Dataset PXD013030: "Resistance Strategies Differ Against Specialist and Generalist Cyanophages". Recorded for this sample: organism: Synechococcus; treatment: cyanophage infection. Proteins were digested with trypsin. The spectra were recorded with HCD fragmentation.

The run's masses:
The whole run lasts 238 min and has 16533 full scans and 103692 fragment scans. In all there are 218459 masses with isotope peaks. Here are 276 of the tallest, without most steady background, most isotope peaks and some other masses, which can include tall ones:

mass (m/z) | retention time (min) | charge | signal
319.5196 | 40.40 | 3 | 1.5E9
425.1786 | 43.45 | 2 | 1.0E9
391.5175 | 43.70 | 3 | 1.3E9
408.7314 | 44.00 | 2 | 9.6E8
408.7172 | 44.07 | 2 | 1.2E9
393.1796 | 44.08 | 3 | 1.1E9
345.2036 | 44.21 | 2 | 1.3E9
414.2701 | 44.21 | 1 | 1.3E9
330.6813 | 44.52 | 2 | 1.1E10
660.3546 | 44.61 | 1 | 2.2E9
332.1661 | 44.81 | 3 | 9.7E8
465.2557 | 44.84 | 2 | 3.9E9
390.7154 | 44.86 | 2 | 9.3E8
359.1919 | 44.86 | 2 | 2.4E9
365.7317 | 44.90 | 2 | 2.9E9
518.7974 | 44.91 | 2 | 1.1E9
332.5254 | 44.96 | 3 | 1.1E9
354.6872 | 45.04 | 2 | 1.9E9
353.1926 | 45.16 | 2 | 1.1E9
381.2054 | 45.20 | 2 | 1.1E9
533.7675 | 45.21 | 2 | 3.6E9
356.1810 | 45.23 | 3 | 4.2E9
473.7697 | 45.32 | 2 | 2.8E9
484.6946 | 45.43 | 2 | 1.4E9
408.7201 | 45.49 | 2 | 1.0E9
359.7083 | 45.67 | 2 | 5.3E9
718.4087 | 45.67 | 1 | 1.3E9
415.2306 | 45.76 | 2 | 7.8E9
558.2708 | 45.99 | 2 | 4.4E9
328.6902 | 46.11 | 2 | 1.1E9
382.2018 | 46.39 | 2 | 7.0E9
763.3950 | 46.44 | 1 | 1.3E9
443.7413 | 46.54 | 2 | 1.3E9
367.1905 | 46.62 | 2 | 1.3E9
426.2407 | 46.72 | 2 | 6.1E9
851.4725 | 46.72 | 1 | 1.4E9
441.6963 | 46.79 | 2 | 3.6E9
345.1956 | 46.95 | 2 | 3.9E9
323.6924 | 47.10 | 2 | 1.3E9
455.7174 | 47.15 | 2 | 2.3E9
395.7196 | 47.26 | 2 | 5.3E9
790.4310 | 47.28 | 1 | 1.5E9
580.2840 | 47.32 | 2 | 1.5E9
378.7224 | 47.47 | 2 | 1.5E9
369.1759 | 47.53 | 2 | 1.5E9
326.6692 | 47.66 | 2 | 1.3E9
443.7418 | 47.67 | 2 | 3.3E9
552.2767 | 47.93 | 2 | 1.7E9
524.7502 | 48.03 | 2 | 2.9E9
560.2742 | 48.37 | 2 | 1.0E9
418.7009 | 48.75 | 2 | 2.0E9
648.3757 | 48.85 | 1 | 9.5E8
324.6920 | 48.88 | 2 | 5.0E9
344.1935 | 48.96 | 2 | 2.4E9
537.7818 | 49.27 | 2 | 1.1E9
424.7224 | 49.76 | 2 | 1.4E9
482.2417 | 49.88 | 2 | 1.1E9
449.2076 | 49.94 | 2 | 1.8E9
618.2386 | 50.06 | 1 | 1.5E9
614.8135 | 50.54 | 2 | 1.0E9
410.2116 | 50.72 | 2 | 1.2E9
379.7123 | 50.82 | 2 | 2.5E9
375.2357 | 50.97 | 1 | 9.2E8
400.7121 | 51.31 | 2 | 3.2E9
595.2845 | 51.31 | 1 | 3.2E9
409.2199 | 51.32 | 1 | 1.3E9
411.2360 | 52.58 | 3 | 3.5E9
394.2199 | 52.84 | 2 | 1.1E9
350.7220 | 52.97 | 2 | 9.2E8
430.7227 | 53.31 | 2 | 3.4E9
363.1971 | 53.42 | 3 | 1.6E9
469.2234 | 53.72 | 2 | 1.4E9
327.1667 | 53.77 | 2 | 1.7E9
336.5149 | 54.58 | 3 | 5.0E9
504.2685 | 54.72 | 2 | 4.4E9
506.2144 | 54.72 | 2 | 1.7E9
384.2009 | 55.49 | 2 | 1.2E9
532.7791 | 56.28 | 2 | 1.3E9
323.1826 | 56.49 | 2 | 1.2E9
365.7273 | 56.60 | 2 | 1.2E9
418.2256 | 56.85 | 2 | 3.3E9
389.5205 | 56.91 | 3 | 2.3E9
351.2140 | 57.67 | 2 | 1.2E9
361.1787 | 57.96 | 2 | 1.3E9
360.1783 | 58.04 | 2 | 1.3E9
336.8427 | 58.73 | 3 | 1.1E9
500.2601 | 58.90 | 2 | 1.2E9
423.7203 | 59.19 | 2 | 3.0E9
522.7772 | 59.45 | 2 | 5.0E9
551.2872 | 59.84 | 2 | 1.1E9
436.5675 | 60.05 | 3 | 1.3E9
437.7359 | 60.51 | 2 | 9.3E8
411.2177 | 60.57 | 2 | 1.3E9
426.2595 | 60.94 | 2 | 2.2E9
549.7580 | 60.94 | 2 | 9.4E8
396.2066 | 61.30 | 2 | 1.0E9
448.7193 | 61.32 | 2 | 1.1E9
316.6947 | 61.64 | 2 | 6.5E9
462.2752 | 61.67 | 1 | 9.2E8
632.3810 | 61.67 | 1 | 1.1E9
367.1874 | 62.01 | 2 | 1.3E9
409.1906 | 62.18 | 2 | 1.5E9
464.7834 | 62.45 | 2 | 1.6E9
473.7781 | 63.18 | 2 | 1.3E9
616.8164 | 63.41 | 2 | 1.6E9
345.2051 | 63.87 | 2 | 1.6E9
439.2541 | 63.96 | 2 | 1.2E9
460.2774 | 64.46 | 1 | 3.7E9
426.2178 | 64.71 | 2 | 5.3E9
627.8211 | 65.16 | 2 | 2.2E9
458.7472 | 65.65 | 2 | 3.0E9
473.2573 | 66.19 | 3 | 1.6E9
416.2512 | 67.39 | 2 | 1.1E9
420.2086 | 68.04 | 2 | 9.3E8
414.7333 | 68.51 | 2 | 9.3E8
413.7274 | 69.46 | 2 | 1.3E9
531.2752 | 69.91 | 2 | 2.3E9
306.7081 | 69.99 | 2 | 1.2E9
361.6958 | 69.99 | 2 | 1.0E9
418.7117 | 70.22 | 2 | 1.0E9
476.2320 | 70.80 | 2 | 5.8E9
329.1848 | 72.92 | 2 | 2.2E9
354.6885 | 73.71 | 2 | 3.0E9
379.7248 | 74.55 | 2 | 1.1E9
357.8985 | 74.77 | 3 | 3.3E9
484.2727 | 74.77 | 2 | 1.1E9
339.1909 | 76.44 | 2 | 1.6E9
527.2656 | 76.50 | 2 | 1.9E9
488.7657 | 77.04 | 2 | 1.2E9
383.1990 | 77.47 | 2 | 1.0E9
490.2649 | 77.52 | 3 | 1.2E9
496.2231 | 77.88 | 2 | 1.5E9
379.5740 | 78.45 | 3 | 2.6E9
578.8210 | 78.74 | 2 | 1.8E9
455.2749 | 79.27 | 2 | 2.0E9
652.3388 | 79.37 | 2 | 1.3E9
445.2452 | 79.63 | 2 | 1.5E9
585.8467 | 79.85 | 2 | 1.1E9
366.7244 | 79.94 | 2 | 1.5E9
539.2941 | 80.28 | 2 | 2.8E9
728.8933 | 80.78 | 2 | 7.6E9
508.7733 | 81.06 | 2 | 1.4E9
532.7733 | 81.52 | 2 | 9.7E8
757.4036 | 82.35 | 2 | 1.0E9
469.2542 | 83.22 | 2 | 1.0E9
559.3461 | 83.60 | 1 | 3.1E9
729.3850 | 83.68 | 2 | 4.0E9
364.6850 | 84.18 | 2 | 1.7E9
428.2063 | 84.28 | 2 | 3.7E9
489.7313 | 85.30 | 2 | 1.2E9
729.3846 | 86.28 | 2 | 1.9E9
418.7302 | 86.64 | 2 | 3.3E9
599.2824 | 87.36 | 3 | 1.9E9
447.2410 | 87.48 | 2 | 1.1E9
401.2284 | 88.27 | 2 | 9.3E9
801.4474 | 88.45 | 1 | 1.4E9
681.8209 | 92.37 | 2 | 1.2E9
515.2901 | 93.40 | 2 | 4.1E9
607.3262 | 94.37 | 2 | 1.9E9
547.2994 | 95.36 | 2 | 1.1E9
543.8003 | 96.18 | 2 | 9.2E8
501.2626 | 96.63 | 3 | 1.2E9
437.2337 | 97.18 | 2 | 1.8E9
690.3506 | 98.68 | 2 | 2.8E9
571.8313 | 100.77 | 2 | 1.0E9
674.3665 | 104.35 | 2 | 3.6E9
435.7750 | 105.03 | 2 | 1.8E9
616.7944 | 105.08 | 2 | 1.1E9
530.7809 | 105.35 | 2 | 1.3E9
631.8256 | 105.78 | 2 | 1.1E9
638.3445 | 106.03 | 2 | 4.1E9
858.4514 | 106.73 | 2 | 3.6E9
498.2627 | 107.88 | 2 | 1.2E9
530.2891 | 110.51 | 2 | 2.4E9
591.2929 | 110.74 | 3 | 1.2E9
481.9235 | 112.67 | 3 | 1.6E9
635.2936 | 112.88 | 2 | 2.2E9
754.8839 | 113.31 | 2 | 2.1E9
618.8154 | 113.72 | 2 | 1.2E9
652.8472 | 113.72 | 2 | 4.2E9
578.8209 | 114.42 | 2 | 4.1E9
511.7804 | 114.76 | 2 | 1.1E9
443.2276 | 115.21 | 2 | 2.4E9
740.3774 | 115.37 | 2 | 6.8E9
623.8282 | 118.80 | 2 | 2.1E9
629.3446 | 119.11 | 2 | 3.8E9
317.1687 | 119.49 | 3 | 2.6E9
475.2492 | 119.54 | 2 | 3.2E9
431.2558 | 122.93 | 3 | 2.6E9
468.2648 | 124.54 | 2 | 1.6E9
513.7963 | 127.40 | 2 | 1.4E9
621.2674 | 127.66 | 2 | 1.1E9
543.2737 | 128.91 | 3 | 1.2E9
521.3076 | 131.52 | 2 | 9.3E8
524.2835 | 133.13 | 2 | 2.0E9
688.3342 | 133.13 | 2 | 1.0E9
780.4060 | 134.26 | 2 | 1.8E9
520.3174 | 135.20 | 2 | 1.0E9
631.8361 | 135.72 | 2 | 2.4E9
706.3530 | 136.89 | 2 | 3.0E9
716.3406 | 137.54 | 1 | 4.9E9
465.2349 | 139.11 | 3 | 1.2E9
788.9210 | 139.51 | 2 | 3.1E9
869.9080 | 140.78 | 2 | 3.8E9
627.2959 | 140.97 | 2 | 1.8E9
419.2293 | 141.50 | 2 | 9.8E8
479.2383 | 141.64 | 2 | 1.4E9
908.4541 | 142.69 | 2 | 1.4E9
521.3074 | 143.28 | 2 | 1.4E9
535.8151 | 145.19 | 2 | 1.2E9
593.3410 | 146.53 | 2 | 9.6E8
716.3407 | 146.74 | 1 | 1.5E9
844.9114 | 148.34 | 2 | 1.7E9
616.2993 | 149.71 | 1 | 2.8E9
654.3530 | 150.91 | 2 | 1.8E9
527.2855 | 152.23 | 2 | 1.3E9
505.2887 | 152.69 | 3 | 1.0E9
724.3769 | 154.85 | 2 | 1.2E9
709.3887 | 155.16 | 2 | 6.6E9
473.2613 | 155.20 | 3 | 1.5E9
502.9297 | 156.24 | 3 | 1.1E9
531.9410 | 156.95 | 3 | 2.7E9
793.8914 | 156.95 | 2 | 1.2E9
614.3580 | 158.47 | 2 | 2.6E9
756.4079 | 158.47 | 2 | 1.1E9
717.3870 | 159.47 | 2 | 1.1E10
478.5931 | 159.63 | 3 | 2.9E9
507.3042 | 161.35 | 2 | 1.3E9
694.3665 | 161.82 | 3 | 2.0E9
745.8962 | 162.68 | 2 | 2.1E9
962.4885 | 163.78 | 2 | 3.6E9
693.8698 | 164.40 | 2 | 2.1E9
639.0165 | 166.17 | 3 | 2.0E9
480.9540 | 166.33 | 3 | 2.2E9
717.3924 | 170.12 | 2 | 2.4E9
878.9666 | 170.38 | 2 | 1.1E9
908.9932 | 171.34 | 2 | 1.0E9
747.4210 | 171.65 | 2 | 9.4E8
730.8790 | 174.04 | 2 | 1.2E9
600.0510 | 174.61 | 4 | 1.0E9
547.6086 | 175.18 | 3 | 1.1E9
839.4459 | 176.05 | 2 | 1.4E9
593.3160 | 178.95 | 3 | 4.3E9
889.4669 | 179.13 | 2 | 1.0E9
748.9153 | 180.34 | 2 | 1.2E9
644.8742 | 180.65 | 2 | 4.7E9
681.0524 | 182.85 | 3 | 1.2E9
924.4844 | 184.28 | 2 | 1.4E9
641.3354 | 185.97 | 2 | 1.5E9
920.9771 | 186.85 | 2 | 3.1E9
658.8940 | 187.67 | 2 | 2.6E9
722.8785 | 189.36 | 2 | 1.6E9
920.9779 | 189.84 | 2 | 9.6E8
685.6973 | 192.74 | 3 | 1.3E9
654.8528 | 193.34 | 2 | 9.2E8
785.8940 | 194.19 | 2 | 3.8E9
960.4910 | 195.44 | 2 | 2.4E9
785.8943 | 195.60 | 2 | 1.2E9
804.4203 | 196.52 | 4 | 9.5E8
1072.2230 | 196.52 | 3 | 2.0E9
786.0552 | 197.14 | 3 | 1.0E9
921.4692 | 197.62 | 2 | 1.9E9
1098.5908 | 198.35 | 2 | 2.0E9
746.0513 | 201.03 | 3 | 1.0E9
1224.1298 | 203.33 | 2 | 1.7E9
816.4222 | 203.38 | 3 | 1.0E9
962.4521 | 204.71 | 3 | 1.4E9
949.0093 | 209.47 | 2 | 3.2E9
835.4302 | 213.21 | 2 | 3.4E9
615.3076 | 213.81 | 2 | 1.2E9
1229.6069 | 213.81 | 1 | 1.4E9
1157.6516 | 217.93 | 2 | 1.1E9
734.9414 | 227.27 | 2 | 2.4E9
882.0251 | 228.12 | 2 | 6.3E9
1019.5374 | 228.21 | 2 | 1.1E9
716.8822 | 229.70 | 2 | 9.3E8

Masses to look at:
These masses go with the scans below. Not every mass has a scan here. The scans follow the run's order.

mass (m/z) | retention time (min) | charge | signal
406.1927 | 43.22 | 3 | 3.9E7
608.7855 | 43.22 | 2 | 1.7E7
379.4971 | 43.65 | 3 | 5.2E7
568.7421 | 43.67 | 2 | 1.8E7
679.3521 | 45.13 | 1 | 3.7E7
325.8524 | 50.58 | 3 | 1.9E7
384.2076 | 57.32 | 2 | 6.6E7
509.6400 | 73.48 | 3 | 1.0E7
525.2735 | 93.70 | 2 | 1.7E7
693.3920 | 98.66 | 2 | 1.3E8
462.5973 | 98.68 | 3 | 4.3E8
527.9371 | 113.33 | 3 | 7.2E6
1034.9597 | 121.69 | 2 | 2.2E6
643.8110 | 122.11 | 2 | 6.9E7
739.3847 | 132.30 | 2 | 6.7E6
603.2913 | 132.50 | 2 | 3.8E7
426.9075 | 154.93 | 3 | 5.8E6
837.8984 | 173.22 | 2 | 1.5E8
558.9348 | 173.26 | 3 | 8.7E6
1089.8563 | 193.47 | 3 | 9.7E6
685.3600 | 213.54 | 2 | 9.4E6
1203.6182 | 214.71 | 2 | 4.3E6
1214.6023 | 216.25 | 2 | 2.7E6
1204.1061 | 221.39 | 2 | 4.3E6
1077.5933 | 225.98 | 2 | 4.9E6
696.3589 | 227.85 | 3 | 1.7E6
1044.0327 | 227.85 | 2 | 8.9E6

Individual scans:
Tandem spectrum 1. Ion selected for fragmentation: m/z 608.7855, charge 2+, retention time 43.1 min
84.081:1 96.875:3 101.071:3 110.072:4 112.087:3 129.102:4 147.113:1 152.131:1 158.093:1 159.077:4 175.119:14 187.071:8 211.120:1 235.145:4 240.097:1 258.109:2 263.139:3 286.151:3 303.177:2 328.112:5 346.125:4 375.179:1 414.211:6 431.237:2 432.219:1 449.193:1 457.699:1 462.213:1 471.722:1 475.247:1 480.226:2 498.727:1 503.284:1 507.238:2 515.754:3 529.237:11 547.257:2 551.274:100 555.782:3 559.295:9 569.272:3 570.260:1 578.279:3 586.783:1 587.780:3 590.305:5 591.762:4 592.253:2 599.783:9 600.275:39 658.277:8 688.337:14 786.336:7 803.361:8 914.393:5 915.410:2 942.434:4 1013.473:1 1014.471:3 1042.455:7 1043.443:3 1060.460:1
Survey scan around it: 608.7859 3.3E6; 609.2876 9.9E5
Best hit: DAARDEQQQR, probability 99%
Annotated peaks:
175.119  y1
303.177  y2
431.237  y3
559.295  y4
688.337  y5
803.361  y6
515.754  y8(2+)
551.274  y9(2+)
187.071  b2
258.109  b3
414.211  b4
529.237  b5
658.277  b6
786.336  b7
914.393  b8
457.699  b8(2+)
1042.455  b9
158.093  y1-NH3
286.151  y2-NH3
942.434  y7-NH3
471.722  y7-NH3(2+)
1013.473  y8-NH3
507.238  y8-NH3(2+)
240.097  b3-H2O
449.193  b8-NH3(2+)
159.077  a2
599.783  precursor-H2O(2+)
600.275  precursor-NH3(2+)
101.071  imm. Q
112.087  imm. R-NH3

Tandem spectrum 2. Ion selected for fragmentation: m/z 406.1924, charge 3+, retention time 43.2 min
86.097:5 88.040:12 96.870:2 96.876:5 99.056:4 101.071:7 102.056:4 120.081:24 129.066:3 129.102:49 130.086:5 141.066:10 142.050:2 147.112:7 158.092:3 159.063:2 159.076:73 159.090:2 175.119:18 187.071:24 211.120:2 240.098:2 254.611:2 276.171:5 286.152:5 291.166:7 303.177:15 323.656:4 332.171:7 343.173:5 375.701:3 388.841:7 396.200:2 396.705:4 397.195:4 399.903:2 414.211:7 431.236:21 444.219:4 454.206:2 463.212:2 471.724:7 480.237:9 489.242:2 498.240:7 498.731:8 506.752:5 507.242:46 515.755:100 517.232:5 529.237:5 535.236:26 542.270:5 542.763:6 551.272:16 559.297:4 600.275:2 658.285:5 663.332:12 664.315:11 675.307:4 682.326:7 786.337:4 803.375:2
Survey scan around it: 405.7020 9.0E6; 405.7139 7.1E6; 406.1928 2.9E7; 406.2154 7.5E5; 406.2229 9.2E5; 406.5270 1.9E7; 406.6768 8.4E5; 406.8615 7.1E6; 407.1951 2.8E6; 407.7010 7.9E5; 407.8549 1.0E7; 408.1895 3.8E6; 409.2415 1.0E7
Same neutral mass as scan 1, in a different charge state and at about the same time. Shared peaks include that scan's b6, b7, y1, y2, y3, y4, y8(2+) and y9(2+).
Best hit: DAARDEQQQR, probability 90%
Annotated peaks:
175.119  y1
303.177  y2
431.236  y3
559.297  y4
480.237  y7(2+)
515.755  y8(2+)
551.272  y9(2+)
187.071  b2
414.211  b4
529.237  b5
658.285  b6
786.337  b7
158.092  y1-NH3
286.152  y2-NH3
542.270  y4-NH3
471.724  y7-NH3(2+)
506.752  y8-H2O(2+)
507.242  y8-NH3(2+)
542.763  y9-NH3(2+)
240.098  b3-H2O
396.200  b4-H2O
88.040  a1
159.076  a2
343.173  int(ARD)
101.071  imm. Q
102.056  imm. E

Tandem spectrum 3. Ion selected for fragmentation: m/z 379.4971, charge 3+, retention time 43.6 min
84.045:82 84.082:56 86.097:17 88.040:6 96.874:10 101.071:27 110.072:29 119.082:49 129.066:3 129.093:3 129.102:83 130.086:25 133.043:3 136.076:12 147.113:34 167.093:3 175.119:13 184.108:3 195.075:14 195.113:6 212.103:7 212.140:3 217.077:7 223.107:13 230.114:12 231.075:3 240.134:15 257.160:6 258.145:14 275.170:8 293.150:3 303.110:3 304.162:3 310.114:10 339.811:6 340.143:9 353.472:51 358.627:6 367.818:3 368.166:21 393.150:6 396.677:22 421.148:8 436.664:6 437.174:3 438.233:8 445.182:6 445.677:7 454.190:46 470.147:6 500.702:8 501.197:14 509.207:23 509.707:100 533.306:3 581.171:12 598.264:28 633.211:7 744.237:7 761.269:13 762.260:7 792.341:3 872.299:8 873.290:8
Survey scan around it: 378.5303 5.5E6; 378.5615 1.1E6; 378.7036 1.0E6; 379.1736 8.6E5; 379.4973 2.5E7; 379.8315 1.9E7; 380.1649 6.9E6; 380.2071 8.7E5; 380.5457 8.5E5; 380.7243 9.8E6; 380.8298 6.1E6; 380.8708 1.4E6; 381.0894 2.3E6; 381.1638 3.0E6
Best hit: TQDGHC(cam)YQK, probability 99%
Annotated peaks:
147.113  y1
275.170  y2
438.233  y3
598.264  y4
368.166  y5(2+)
792.341  y6
396.677  y6(2+)
454.190  y7(2+)
230.114  b2
129.102  y1-H2O
130.086  y1-NH3
257.160  y2-H2O
258.145  y2-NH3
445.182  y7-H2O(2+)
445.677  y7-NH3(2+)
509.707  y8-NH3(2+)
212.103  b2-H2O
310.114  int(DGH)
470.147  int(DGHC(cam))
84.045  imm. Q-NH3
84.082  imm. K-NH3
88.040  imm. D
101.071  imm. Q
110.072  imm. H
133.043  imm. C(cam)
136.076  imm. Y

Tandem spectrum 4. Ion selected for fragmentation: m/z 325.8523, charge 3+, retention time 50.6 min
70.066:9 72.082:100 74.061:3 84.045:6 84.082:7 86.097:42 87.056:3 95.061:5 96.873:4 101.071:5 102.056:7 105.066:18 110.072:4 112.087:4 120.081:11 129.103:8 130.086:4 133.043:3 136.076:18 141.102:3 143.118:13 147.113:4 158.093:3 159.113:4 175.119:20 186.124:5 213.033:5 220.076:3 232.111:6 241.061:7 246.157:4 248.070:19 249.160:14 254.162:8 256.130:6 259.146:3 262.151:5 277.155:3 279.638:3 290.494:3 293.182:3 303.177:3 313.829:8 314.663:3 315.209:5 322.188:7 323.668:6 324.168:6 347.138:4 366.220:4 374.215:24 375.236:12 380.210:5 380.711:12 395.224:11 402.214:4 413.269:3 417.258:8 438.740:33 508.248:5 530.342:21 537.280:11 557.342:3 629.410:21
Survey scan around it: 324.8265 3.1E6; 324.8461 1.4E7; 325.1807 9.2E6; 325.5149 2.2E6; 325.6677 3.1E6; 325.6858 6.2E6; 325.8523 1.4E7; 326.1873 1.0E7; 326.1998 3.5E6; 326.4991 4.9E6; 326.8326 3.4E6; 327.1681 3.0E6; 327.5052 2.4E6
Best hit: VSC(cam)VLNKR, probability 99%
Annotated peaks:
175.119  y1
417.258  y3
530.342  y4
629.410  y5
315.209  y5(2+)
395.224  y6(2+)
438.740  y7(2+)
347.138  b3
158.093  y1-NH3
159.113  a2
220.076  int(SC(cam)-CO)
248.070  int(SC(cam))
72.082  imm. V
84.082  imm. K-NH3
86.097  imm. L/I
87.056  imm. N
112.087  imm. R-NH3
133.043  imm. C(cam)

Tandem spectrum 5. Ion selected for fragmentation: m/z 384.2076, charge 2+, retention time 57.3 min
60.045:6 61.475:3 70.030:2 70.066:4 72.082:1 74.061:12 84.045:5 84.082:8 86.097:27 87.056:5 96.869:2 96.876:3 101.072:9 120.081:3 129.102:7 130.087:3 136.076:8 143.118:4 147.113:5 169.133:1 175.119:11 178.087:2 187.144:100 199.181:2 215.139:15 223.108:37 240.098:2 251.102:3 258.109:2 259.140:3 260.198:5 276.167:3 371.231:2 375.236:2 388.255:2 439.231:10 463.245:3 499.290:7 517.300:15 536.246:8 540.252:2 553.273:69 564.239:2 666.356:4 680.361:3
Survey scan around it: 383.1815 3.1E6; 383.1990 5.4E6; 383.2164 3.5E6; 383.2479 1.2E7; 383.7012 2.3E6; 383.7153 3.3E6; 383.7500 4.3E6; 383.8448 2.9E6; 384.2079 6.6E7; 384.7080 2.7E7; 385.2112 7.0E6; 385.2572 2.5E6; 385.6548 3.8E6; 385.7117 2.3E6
Best hit: SYANGKK, probability 40% / something unlisted, probability 60%
Annotated peaks:
147.113  y1
517.300  y5
680.361  y6
251.102  b2
129.102  y1-H2O
130.087  y1-NH3
60.045  a1
223.108  a2
84.082  imm. K-NH3
87.056  imm. N
136.076  imm. Y

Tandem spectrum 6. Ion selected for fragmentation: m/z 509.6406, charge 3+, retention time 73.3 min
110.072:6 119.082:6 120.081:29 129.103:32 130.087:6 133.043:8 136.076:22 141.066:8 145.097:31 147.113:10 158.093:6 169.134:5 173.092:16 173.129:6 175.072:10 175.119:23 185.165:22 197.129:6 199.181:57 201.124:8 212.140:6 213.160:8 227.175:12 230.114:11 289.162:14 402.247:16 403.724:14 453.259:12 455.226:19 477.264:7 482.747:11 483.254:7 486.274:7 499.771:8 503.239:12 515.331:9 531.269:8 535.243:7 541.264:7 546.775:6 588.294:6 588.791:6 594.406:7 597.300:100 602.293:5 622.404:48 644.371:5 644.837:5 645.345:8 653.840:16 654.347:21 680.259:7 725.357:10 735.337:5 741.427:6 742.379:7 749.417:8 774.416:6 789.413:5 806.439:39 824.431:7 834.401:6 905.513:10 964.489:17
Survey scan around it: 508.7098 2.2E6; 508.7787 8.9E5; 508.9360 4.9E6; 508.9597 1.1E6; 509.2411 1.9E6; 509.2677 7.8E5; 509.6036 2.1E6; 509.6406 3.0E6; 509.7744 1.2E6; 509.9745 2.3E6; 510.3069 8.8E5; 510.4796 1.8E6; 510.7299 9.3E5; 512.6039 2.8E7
Best hit: RPLAAIVGGSK(cam)VSSK, probability 30% / something unlisted, probability 70%
Annotated peaks:
147.113  y1
749.417  y7
806.439  y8
403.724  y8(2+)
905.513  y9
453.259  y9(2+)
622.404  b6
129.103  y1-H2O
130.087  y1-NH3
789.413  y8-NH3
175.119  b3-H2O(2+)
594.406  a6

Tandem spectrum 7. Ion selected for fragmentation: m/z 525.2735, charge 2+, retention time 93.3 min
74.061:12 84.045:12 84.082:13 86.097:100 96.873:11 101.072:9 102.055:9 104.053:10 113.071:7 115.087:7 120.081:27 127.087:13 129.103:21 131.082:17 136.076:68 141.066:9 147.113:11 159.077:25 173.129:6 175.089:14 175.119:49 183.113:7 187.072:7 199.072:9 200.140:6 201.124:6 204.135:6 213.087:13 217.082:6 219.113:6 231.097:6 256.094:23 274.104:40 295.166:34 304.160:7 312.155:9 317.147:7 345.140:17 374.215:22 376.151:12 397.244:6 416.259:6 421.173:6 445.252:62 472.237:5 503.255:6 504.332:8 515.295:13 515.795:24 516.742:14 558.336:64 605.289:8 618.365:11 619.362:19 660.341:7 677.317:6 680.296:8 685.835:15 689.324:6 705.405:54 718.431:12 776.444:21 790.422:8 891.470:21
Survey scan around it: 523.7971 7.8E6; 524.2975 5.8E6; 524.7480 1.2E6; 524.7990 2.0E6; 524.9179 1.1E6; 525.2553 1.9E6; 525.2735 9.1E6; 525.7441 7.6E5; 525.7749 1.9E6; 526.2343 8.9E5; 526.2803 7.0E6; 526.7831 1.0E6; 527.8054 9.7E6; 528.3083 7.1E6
Best hit: ASDAFLAAQR, probability 99%
Annotated peaks:
175.119  y1
374.215  y3
445.252  y4
558.336  y5
705.405  y6
776.444  y7
891.470  y8
159.077  b2
274.104  b3
345.140  b4
605.289  b6
141.066  b2-H2O
256.094  b3-H2O
131.082  a2
317.147  a4
187.072  int(DA)
219.113  int(AF)
421.173  int(SDAF)
84.045  imm. Q-NH3
86.097  imm. L/I
101.072  imm. Q
120.081  imm. F

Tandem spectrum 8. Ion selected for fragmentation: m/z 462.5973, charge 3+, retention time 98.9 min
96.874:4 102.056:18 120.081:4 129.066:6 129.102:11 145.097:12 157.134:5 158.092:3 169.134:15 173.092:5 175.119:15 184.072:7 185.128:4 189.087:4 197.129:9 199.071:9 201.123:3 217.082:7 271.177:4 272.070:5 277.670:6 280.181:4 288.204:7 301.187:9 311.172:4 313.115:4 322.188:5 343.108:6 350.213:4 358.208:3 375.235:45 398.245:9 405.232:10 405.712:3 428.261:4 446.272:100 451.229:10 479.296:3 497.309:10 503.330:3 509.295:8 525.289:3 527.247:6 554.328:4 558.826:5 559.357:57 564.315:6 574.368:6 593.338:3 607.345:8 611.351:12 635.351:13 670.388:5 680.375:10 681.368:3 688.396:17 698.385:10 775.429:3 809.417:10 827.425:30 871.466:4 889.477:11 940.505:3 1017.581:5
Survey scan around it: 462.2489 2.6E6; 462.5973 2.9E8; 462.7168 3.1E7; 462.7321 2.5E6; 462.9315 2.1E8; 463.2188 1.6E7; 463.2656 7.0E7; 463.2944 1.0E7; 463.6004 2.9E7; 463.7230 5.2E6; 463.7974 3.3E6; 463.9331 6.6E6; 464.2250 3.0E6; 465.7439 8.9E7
Best hit: KTAPVGGSELASLR, probability 99%
Annotated peaks:
175.119  y1
288.204  y2
375.235  y3
446.272  y4
559.357  y5
280.181  y5(2+)
688.396  y6
775.429  y7
889.477  y9
301.187  b3
398.245  b4
497.309  b5
554.328  b6
277.670  b6(2+)
611.351  b7
698.385  b8
827.425  b9
940.505  b10
158.092  y1-NH3
271.177  y2-NH3
358.208  y3-NH3
428.261  y4-H2O
670.388  y6-H2O
871.466  y9-H2O
479.296  b5-H2O
593.338  b7-H2O
680.375  b8-H2O
809.417  b9-H2O
145.097  int(TA-CO)
157.134  int(LA-CO)
169.134  int(PV-CO)
173.092  int(TA)
185.128  int(LA)
189.087  int(SE-CO)
197.129  int(PV)
199.071  int(SE-H2O)
201.123  int(SL)
217.082  int(SE)
311.172  int(PVGG)
527.247  int(PVGGSE)
102.056  imm. E

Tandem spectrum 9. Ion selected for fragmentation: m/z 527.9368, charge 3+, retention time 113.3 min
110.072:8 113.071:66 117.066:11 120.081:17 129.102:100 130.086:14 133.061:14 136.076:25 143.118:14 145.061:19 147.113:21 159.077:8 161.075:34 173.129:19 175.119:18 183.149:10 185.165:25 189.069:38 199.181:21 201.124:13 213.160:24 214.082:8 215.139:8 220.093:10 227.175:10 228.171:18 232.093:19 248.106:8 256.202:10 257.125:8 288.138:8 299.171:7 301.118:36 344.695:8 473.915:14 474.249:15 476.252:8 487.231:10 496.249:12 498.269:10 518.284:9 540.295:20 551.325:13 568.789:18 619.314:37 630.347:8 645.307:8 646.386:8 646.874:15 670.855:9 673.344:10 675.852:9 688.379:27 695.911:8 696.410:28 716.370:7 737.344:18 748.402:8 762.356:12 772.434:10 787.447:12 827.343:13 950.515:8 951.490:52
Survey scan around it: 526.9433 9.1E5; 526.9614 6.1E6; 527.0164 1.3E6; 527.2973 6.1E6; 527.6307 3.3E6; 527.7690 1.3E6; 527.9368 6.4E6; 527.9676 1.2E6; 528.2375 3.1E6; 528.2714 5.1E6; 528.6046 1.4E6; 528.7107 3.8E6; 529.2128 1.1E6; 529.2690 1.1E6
Best hit: SGSLTGEYVHGAYLK, probability 99%
Annotated peaks:
147.113  y1
551.325  y5
688.379  y6
344.695  y6(2+)
787.447  y7
950.515  y8
568.789  y10(2+)
619.314  y11(2+)
675.852  y12(2+)
145.061  b2
232.093  b3
129.102  y1-H2O
130.086  y1-NH3
214.082  b3-H2O
117.066  a2
110.072  imm. H
136.076  imm. Y

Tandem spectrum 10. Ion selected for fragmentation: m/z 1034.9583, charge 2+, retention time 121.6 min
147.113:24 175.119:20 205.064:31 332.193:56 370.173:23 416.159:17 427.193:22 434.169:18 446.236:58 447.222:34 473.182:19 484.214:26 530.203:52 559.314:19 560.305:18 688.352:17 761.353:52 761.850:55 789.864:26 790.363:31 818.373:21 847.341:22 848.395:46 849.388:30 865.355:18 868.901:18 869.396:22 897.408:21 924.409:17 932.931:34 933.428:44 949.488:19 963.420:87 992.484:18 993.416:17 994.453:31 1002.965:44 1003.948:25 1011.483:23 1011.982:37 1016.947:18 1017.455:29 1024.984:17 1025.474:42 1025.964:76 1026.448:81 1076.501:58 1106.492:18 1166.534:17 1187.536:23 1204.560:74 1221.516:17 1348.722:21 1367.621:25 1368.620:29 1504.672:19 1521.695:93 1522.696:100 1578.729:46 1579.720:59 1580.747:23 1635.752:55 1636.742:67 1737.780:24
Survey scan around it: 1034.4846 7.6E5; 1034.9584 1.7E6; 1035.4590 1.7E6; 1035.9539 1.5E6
Best hit: GM(ox)AGTGGPGYQIDC(cam)EINGQK, probability 99%
Annotated peaks:
147.113  y1
332.193  y3
446.236  y4
559.314  y5
688.352  y6
848.395  y7
963.420  y8
1076.501  y9
1204.560  y10
1367.621  y11
1521.695  y13
761.353  y13(2+)
1578.729  y14
789.864  y14(2+)
1635.752  y15
818.373  y15(2+)
868.901  y16(2+)
897.408  y17(2+)
932.931  y18(2+)
205.064  b2
434.169  b5
865.355  b10
993.416  b11
1106.492  b12
1221.516  b13
1187.536  y10-NH3
1504.672  y13-NH3
924.409  y18-NH3(2+)
370.173  b5-CH4SO
416.159  b5-H2O
427.193  b6-CH4SO
473.182  b6-H2O
484.214  b7-CH4SO
530.203  b7-H2O
847.341  b10-H2O
1025.964  precursor-H2O(2+)
1026.448  precursor-NH3(2+)
761.850  y13(2+) M+1
790.363  y14(2+) M+1
869.396  y16(2+) M+1
933.428  y18(2+) M+1
1368.620  y11 M+1
1522.696  y13 M+1
1579.720  y14 M+1
1636.742  y15 M+1

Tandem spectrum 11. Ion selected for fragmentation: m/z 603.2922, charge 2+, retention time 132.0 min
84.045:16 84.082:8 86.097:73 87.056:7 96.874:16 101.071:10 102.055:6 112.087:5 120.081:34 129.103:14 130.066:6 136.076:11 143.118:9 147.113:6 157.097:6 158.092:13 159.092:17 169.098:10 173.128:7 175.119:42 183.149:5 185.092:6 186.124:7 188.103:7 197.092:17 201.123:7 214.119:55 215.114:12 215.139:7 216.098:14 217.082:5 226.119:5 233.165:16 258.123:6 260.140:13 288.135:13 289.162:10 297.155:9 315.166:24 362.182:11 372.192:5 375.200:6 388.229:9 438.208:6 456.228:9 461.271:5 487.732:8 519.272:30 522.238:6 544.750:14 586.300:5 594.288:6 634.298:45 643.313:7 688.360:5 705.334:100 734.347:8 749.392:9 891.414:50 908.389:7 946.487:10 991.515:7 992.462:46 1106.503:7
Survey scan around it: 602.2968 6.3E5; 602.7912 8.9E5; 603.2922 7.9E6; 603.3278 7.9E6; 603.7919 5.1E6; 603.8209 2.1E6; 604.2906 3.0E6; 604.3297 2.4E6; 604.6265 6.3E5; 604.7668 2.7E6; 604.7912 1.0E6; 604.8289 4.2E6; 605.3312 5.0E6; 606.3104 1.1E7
Best hit: VNTWADMVNR, probability 99%
Annotated peaks:
175.119  y1
289.162  y2
388.229  y3
519.272  y4
634.298  y5
705.334  y6
891.414  y7
992.462  y8
1106.503  y9
214.119  b2
315.166  b3
158.092  y1-NH3
487.732  y8-H2O(2+)
544.750  y9-H2O(2+)
197.092  b2-NH3
297.155  b3-H2O
186.124  a2
594.288  precursor-H2O(2+)
188.103  int(NT-CO)
216.098  int(NT)
258.123  int(WA)
260.140  int(TW-CO)
288.135  int(TW)
87.056  imm. N
112.087  imm. R-NH3
159.092  imm. W

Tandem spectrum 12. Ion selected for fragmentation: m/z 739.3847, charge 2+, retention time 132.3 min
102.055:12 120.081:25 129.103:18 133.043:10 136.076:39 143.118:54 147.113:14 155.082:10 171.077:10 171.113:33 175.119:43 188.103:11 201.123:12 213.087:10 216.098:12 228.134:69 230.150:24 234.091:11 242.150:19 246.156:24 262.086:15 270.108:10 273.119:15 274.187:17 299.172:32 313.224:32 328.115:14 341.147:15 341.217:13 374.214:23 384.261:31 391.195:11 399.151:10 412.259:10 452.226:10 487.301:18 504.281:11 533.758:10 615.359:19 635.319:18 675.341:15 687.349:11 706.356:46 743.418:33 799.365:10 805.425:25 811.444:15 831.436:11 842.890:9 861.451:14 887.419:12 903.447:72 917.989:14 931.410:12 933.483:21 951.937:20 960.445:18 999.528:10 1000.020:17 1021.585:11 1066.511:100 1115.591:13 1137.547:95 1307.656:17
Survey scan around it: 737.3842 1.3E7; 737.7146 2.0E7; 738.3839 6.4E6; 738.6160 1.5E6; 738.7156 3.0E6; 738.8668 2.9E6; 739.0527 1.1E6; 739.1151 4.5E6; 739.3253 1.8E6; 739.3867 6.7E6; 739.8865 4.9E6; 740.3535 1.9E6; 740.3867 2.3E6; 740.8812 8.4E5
Best hit: GIGLAYC(cam)QQLQAR, probability 99%
Annotated peaks:
175.119  y1
246.156  y2
374.214  y3
487.301  y4
615.359  y5
743.418  y6
903.447  y7
452.226  y7(2+)
1066.511  y8
533.758  y8(2+)
1137.547  y9
1307.656  y11
171.113  b2
228.134  b3
341.217  b4
412.259  b5
143.118  a2
313.224  a4
384.261  a5
242.150  int(QL)
133.043  imm. C(cam)
136.076  imm. Y

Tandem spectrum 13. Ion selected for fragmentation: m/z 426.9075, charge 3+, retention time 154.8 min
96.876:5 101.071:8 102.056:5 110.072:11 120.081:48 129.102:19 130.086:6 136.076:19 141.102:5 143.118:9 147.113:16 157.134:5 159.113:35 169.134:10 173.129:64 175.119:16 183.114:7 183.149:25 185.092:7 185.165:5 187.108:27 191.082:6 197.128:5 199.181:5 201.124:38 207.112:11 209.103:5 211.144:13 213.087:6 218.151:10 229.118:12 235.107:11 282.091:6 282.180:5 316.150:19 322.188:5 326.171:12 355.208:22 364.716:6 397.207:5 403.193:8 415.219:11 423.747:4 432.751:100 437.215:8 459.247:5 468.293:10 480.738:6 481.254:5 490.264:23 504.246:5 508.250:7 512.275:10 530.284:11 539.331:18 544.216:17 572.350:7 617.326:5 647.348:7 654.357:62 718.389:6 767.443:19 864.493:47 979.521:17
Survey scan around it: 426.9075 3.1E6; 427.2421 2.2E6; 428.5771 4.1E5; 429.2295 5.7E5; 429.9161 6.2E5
Best hit: VSLDPLDALHAK, probability 99%
Annotated peaks:
147.113  y1
218.151  y2
355.208  y3
468.293  y4
539.331  y5
654.357  y6
767.443  y7
864.493  y8
432.751  y8(2+)
979.521  y9
490.264  y9(2+)
187.108  b2
415.219  b4
512.275  b5
129.102  y1-H2O
130.086  y1-NH3
201.124  y2-NH3
423.747  y8-H2O(2+)
282.180  b3-H2O
397.207  b4-H2O
159.113  a2
183.149  int(PL-CO)
185.092  int(DP-CO)
209.103  int(HA)
211.144  int(PL)
213.087  int(DP)
229.118  int(LD)
316.150  int(SLD)
322.188  int(ALH)
326.171  int(LDP)
437.215  int(DALH)
647.348  int(PLDALH)
110.072  imm. H

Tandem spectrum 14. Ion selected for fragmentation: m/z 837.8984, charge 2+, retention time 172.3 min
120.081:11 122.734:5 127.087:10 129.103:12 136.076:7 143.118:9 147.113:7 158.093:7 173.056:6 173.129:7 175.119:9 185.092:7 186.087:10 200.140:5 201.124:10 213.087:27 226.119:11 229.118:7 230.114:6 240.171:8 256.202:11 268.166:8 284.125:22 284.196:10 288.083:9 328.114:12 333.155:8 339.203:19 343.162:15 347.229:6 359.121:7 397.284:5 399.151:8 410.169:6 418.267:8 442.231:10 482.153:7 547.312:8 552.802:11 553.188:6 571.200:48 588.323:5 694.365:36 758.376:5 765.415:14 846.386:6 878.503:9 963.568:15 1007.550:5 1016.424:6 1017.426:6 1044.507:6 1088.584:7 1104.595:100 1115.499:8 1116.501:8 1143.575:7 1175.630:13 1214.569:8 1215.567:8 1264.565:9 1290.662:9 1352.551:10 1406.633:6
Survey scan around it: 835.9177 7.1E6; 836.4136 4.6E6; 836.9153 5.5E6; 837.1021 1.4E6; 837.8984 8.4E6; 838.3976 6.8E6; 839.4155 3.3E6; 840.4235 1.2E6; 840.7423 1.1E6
Best hit: GDDPDAPELAFEASLK, probability 99%
Annotated peaks:
147.113  y1
347.229  y3
418.267  y4
547.312  y5
765.415  y7
878.503  y8
1007.550  y9
1104.595  y10
552.802  y10(2+)
1175.630  y11
588.323  y11(2+)
1290.662  y12
173.056  b2
288.083  b3
571.200  b6
129.103  y1-H2O
482.153  b5-H2O
553.188  b6-H2O
173.129  int(SL-CO)
185.092  int(DP-CO)
201.124  int(SL)
213.087  int(DP)
284.125  int(PDA)
328.114  int(DDP)
399.151  int(DPDA)
120.081  imm. F

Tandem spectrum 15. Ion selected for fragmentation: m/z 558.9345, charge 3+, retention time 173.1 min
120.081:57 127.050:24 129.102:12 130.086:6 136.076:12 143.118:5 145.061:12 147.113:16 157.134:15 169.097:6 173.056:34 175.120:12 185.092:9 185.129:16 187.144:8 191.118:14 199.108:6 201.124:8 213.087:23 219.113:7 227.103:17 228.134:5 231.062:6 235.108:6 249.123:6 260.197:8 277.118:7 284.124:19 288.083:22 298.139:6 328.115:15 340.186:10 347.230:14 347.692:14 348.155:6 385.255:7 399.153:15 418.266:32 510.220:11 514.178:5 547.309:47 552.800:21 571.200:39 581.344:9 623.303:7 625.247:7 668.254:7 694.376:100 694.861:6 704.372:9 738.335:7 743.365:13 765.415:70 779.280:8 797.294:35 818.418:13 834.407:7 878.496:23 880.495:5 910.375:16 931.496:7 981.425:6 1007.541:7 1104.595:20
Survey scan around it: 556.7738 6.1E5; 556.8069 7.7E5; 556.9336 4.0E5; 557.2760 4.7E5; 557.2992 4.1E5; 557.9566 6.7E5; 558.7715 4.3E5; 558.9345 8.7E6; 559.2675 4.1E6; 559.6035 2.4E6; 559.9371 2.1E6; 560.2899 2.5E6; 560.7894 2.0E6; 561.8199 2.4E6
Same neutral mass as scan 14, in a different charge state. Shared peaks include scan 14's y3, y4, y5, y7, y8, y9, y10 and y10(2+).
Best hit: GDDPDAPELAFEASLK, probability 99%
Annotated peaks:
147.113  y1
260.197  y2
347.230  y3
418.266  y4
547.309  y5
694.376  y6
347.692  y6(2+)
765.415  y7
878.496  y8
1007.541  y9
1104.595  y10
552.800  y10(2+)
173.056  b2
288.083  b3
571.200  b6
668.254  b7
797.294  b8
910.375  b9
981.425  b10
129.102  y1-H2O
130.086  y1-NH3
201.124  y4-NH3(2+)
743.365  y14-NH3(2+)
779.280  b8-H2O
145.061  a2
157.134  int(LA-CO)
169.097  int(AP)
185.092  int(DP-CO)
185.129  int(LA)
191.118  int(AF-CO)
199.108  int(PE-CO)
213.087  int(DP)
219.113  int(AF)
227.103  int(PE)
231.062  int(DD)
249.123  int(FE-CO)
277.118  int(FE)
284.124  int(PDA)
298.139  int(APE)
328.115  int(DDP)
340.186  int(PEL)
348.155  int(AFE)
399.153  int(DPDA)
510.220  int(PDAPE)
623.303  int(PDAPEL)
120.081  imm. F

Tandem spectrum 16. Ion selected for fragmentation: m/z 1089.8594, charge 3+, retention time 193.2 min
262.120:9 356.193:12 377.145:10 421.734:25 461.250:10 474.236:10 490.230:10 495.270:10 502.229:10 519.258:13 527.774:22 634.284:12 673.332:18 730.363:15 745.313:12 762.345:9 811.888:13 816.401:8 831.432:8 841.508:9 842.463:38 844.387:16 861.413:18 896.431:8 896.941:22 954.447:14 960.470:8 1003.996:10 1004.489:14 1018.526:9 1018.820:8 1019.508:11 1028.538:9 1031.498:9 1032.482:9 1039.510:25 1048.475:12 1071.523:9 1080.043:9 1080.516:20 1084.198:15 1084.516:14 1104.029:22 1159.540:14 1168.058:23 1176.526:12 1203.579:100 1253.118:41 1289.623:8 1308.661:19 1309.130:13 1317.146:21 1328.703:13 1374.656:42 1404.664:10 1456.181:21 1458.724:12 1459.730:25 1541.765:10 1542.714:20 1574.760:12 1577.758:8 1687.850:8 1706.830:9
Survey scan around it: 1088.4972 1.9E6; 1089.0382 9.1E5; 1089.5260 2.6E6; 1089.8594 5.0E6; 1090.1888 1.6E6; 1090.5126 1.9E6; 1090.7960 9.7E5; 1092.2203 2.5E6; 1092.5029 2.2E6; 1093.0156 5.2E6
Best hit: LAGNYDQVAQEAVDAVYNQYPN(deam)GATGRQPR with an M+1 precursor, probability 90%
Annotated peaks:
842.463  y8
421.734  y8(2+)
527.774  y10(2+)
673.332  y12(2+)
730.363  y13(2+)
811.888  y14(2+)
896.941  y16(2+)
954.447  y17(2+)
1003.996  y18(2+)
1039.510  y19(2+)
1104.029  y20(2+)
1168.058  y21(2+)
1203.579  y22(2+)
1253.118  y23(2+)
1317.146  y24(2+)
1374.656  y25(2+)
1456.181  y26(2+)
356.193  b4
519.258  b5
634.284  b6
762.345  b7
861.413  b8
1159.540  y21-NH3(2+)
502.229  b5-NH3
745.313  b7-NH3
844.387  b8-NH3
1004.489  y18(2+) M+1

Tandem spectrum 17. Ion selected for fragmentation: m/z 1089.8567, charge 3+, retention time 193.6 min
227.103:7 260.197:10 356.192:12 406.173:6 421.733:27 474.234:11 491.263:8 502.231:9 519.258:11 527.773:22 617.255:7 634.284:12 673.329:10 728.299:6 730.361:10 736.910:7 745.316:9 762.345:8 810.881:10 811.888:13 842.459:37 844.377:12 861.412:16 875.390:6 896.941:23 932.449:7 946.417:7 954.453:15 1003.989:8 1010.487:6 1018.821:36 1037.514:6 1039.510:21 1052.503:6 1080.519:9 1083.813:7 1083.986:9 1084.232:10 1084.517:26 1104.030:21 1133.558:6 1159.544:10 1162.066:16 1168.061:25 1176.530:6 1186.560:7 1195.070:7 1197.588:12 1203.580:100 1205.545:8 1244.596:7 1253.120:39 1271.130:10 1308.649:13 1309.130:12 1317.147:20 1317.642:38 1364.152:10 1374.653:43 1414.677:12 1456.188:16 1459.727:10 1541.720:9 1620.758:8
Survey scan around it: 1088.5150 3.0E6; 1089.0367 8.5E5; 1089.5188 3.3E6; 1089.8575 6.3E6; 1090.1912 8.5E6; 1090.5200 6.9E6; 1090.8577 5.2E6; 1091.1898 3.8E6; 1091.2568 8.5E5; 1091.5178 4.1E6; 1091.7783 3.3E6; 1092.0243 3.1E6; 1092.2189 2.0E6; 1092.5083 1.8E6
Best hit: LAGNYDQVAQEAVDAVYNQYPN(deam)GATGRQPR with an M+1 precursor, probability 90%
Annotated peaks:
842.459  y8
421.733  y8(2+)
527.773  y10(2+)
673.329  y12(2+)
730.361  y13(2+)
811.888  y14(2+)
896.941  y16(2+)
954.453  y17(2+)
1003.989  y18(2+)
1039.510  y19(2+)
1104.030  y20(2+)
1168.061  y21(2+)
1203.580  y22(2+)
1253.120  y23(2+)
1317.147  y24(2+)
1374.653  y25(2+)
1456.188  y26(2+)
1541.720  y28(2+)
356.192  b4
519.258  b5
634.284  b6
762.345  b7
861.412  b8
932.449  b9
1037.514  y10-NH3
1159.544  y21-NH3(2+)
1195.070  y22-NH3(2+)
1244.596  y23-NH3(2+)
502.231  b5-NH3
617.255  b6-NH3
745.316  b7-NH3
844.377  b8-NH3
491.263  a5
406.173  int(YNQ)
1317.642  y24(2+) M+1

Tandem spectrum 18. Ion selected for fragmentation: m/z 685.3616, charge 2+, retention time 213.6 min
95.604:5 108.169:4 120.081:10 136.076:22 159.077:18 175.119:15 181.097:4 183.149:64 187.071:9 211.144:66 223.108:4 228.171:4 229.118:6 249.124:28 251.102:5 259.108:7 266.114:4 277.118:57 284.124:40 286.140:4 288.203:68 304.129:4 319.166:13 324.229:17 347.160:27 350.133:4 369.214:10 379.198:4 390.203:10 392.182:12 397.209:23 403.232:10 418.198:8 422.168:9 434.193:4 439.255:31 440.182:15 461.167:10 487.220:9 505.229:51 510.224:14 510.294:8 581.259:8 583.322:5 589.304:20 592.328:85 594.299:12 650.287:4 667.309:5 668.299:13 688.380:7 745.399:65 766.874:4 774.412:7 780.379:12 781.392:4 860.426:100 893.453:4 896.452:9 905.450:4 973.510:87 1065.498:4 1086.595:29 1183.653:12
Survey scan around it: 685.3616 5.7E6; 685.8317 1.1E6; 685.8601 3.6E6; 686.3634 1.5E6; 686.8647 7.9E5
Best hit: DAPLLDGVWDLR, probability 99%
Annotated peaks:
175.119  y1
288.203  y2
403.232  y3
589.304  y4
688.380  y5
745.399  y6
860.426  y7
973.510  y8
1086.595  y9
1183.653  y10
592.328  y10(2+)
187.071  b2
284.124  b3
397.209  b4
510.294  b5
583.322  y10-H2O(2+)
266.114  b3-H2O
379.198  b4-H2O
159.077  a2
369.214  a4
183.149  int(PL-CO)
211.144  int(PL)
229.118  int(LD)
286.140  int(LDG)
324.229  int(PLL)
439.255  int(PLLD)

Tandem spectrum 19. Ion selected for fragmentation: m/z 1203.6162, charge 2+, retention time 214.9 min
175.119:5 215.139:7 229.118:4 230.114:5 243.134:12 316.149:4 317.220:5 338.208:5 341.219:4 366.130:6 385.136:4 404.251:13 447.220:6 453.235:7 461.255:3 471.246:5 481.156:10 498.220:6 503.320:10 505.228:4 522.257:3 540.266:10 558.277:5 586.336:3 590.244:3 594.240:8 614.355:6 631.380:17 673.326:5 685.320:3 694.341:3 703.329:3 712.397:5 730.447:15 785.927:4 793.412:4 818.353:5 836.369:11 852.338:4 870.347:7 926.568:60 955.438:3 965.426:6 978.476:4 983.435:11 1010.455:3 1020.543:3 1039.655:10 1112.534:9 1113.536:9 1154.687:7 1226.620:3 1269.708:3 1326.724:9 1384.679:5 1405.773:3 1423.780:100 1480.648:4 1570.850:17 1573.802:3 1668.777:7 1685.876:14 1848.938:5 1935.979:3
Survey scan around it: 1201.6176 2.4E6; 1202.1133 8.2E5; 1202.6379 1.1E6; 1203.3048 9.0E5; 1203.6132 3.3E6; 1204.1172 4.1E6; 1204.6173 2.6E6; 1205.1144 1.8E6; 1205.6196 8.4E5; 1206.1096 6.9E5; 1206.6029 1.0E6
Best hit: ELLDSYDFPGDDIPVVQVSGLK, probability 90%
Annotated peaks:
317.220  y3
404.251  y4
503.320  y5
631.380  y6
730.447  y7
926.568  y9
1039.655  y10
1154.687  y11
1269.708  y12
1326.724  y13
1423.780  y14
712.397  y14(2+)
1570.850  y15
785.927  y15(2+)
1685.876  y16
1848.938  y17
1935.979  y18
243.134  b2
471.246  b4
558.277  b5
836.369  b7
983.435  b8
1480.648  b13
614.355  y6-NH3
1405.773  y14-H2O
338.208  b3-H2O
453.235  b4-H2O
540.266  b5-H2O
703.329  b6-H2O
818.353  b7-H2O
965.426  b8-H2O
215.139  a2
955.438  a8
229.118  int(LD)
316.149  int(LDS)
366.130  int(DSY)
385.136  int(PGDD)
481.156  int(DSYD)
498.220  int(PGDDI)

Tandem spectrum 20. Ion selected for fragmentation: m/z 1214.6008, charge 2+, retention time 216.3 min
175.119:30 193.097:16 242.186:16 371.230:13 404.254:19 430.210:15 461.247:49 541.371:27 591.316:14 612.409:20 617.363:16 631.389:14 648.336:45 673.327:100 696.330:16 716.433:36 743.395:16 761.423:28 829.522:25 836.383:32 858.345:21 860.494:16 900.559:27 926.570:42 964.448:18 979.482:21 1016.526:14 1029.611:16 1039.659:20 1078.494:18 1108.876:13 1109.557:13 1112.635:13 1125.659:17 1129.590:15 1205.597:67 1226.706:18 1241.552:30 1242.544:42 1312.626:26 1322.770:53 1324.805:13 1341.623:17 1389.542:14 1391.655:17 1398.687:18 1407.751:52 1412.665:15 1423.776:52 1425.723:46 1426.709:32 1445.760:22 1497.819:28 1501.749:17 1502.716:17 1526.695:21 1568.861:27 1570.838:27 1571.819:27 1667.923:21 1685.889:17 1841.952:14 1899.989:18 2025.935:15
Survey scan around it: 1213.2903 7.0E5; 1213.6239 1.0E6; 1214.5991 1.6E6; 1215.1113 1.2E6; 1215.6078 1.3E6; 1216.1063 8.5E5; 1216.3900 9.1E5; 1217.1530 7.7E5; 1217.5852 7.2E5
Best hit: ELLDSYDFPGDDIPVVQVSGLK with a sodium ion in place of a proton (+21.982 Da); the site is not settled, probability 40% / something unlisted, probability 60%
Annotated peaks:
404.254  y4
631.389  y6
829.522  y8
926.570  y9
1039.659  y10
1423.776  y14
1570.838  y15
1685.889  y16
858.345  b7
1389.542  b12
242.186  y2-H2O
1205.597  precursor-H2O(2+)

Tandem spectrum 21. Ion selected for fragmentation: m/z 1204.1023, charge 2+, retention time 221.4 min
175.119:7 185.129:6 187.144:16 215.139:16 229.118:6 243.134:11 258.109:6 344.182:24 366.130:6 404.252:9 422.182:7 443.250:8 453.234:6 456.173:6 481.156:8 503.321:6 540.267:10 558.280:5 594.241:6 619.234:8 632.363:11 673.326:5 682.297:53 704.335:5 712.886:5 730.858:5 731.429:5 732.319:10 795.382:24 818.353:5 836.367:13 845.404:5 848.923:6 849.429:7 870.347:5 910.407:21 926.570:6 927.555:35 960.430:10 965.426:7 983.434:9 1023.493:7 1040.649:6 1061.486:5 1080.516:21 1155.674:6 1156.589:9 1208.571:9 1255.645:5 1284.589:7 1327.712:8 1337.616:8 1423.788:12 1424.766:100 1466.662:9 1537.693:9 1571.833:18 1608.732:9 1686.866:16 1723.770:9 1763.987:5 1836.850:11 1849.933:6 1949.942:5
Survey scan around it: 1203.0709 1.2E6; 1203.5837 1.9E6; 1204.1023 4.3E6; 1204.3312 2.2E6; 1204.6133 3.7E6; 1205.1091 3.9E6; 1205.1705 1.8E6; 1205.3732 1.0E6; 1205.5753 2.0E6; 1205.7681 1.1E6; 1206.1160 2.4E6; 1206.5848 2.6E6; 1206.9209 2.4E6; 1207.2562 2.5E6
Relative to scan 19, this peptide measures about 0.97 Da heavier. Shared peaks include scan 19's b2, b5, b7, b8, y4 and y5. Shifted by that mass: that scan's y6 to 632.363, y7 to 731.429, y9 to 927.555, y10 to 1040.649, y11 to 1155.674.
Best hit: ELLDSYDFPGDDIPVVQ(deam)VSGLK, probability 99%
Annotated peaks:
404.252  y4
503.321  y5
632.363  y6
731.429  y7
927.555  y9
1040.649  y10
1155.674  y11
1327.712  y13
1424.766  y14
712.886  y14(2+)
1571.833  y15
1686.866  y16
1849.933  y17
243.134  b2
558.280  b5
836.367  b7
983.434  b8
453.234  b4-H2O
540.267  b5-H2O
818.353  b7-H2O
965.426  b8-H2O
215.139  a2
229.118  int(LD)
366.130  int(DSY)
481.156  int(DSYD)

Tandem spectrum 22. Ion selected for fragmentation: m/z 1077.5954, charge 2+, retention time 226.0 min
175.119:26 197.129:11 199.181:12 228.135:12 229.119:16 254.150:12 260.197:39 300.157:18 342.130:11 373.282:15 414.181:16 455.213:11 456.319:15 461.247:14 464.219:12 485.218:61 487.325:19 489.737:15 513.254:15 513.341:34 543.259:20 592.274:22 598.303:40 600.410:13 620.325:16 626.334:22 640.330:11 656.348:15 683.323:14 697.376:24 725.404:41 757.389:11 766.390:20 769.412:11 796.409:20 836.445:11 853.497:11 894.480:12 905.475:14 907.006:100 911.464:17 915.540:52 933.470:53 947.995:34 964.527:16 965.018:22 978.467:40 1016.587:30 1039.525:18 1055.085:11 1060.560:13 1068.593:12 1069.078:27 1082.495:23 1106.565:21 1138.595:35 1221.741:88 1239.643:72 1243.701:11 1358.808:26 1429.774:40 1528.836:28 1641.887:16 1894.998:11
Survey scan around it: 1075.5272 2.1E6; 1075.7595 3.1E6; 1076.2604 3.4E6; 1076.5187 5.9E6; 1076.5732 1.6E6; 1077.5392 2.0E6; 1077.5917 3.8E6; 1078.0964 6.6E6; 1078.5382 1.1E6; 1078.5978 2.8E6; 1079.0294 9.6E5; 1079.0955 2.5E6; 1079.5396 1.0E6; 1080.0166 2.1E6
Best hit: LLDPDELHPLAQWLGPVLK, probability 90%
Annotated peaks:
260.197  y2
456.319  y4
513.341  y5
1221.741  y11
1358.808  y12
907.006  y16(2+)
964.527  y17(2+)
683.323  b6
796.409  b7
933.470  b8
1641.887  b14
1894.998  b17
947.995  b17(2+)
199.181  a2
905.475  a8
1068.593  precursor-H2O(2+)
1069.078  precursor-NH3(2+)
254.150  int(GPV)
342.130  int(PDE)
455.213  int(PDEL)
592.274  int(PDELH)

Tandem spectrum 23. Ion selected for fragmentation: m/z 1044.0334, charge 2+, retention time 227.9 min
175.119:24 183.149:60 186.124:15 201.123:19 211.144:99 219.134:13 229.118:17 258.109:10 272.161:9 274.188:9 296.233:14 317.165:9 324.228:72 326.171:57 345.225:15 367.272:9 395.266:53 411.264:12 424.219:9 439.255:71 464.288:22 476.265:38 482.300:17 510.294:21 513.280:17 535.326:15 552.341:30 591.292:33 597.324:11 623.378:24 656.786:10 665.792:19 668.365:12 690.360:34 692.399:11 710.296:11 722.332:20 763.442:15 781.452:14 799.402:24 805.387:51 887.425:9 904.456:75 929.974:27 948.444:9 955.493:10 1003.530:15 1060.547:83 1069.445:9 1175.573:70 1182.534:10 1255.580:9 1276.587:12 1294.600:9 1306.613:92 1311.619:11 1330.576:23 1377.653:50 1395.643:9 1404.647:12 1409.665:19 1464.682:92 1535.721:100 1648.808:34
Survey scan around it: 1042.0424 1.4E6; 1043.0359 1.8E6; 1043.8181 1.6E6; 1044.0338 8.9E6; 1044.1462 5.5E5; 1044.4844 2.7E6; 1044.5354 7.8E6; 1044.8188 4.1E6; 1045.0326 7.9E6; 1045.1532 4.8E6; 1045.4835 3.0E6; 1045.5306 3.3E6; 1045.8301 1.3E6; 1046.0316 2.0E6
Best hit: DIPIIASAMDGVVDVDMAVR, probability 99%
Annotated peaks:
175.119  y1
274.188  y2
345.225  y3
476.265  y4
591.292  y5
690.360  y6
805.387  y7
904.456  y8
1003.530  y9
1060.547  y10
1175.573  y11
1306.613  y12
1377.653  y13
1464.682  y14
1535.721  y15
1648.808  y16
929.974  y18(2+)
229.118  b2
326.171  b3
439.255  b4
552.341  b5
623.378  b6
781.452  b8
887.425  y8-NH3
692.399  b7-H2O
763.442  b8-H2O
201.123  a2
411.264  a4
183.149  int(IP-CO)
211.144  int(IP)
272.161  int(IAS)
324.228  int(IPI)
395.266  int(PIIA)
482.300  int(PIIAS)

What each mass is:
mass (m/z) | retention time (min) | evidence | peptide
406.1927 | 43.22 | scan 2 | DAARDEQQQR
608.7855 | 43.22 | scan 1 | DAARDEQQQR
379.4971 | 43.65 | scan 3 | TQDGHC(cam)YQK
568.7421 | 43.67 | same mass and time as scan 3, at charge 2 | TQDGHC(cam)YQK
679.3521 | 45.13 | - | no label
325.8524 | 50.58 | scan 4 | VSC(cam)VLNKR
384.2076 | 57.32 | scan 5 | SYANGKK (only a guess)
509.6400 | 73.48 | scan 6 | RPLAAIVGGSK(cam)VSSK (only a guess)
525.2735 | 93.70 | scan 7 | ASDAFLAAQR
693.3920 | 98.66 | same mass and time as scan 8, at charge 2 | KTAPVGGSELASLR
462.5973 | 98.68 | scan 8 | KTAPVGGSELASLR
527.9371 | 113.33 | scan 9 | SGSLTGEYVHGAYLK
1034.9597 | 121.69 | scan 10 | GM(ox)AGTGGPGYQIDC(cam)EINGQK
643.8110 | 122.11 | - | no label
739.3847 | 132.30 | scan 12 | GIGLAYC(cam)QQLQAR
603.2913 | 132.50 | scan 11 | VNTWADMVNR
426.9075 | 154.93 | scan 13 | VSLDPLDALHAK
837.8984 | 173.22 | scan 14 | GDDPDAPELAFEASLK
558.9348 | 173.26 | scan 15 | GDDPDAPELAFEASLK
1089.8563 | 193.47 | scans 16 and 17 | LAGNYDQVAQEAVDAVYNQYPN(deam)GATGRQPR with an M+1 precursor
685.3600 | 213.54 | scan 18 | DAPLLDGVWDLR
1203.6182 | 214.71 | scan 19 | ELLDSYDFPGDDIPVVQVSGLK
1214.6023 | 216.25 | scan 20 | ELLDSYDFPGDDIPVVQVSGLK plus a sodium ion in place of a proton (+21.982 Da), site not determined (only a guess)
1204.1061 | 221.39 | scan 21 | ELLDSYDFPGDDIPVVQ(deam)VSGLK
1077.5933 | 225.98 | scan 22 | LLDPDELHPLAQWLGPVLK
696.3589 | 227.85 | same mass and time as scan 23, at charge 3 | DIPIIASAMDGVVDVDMAVR
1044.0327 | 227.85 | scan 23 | DIPIIASAMDGVVDVDMAVR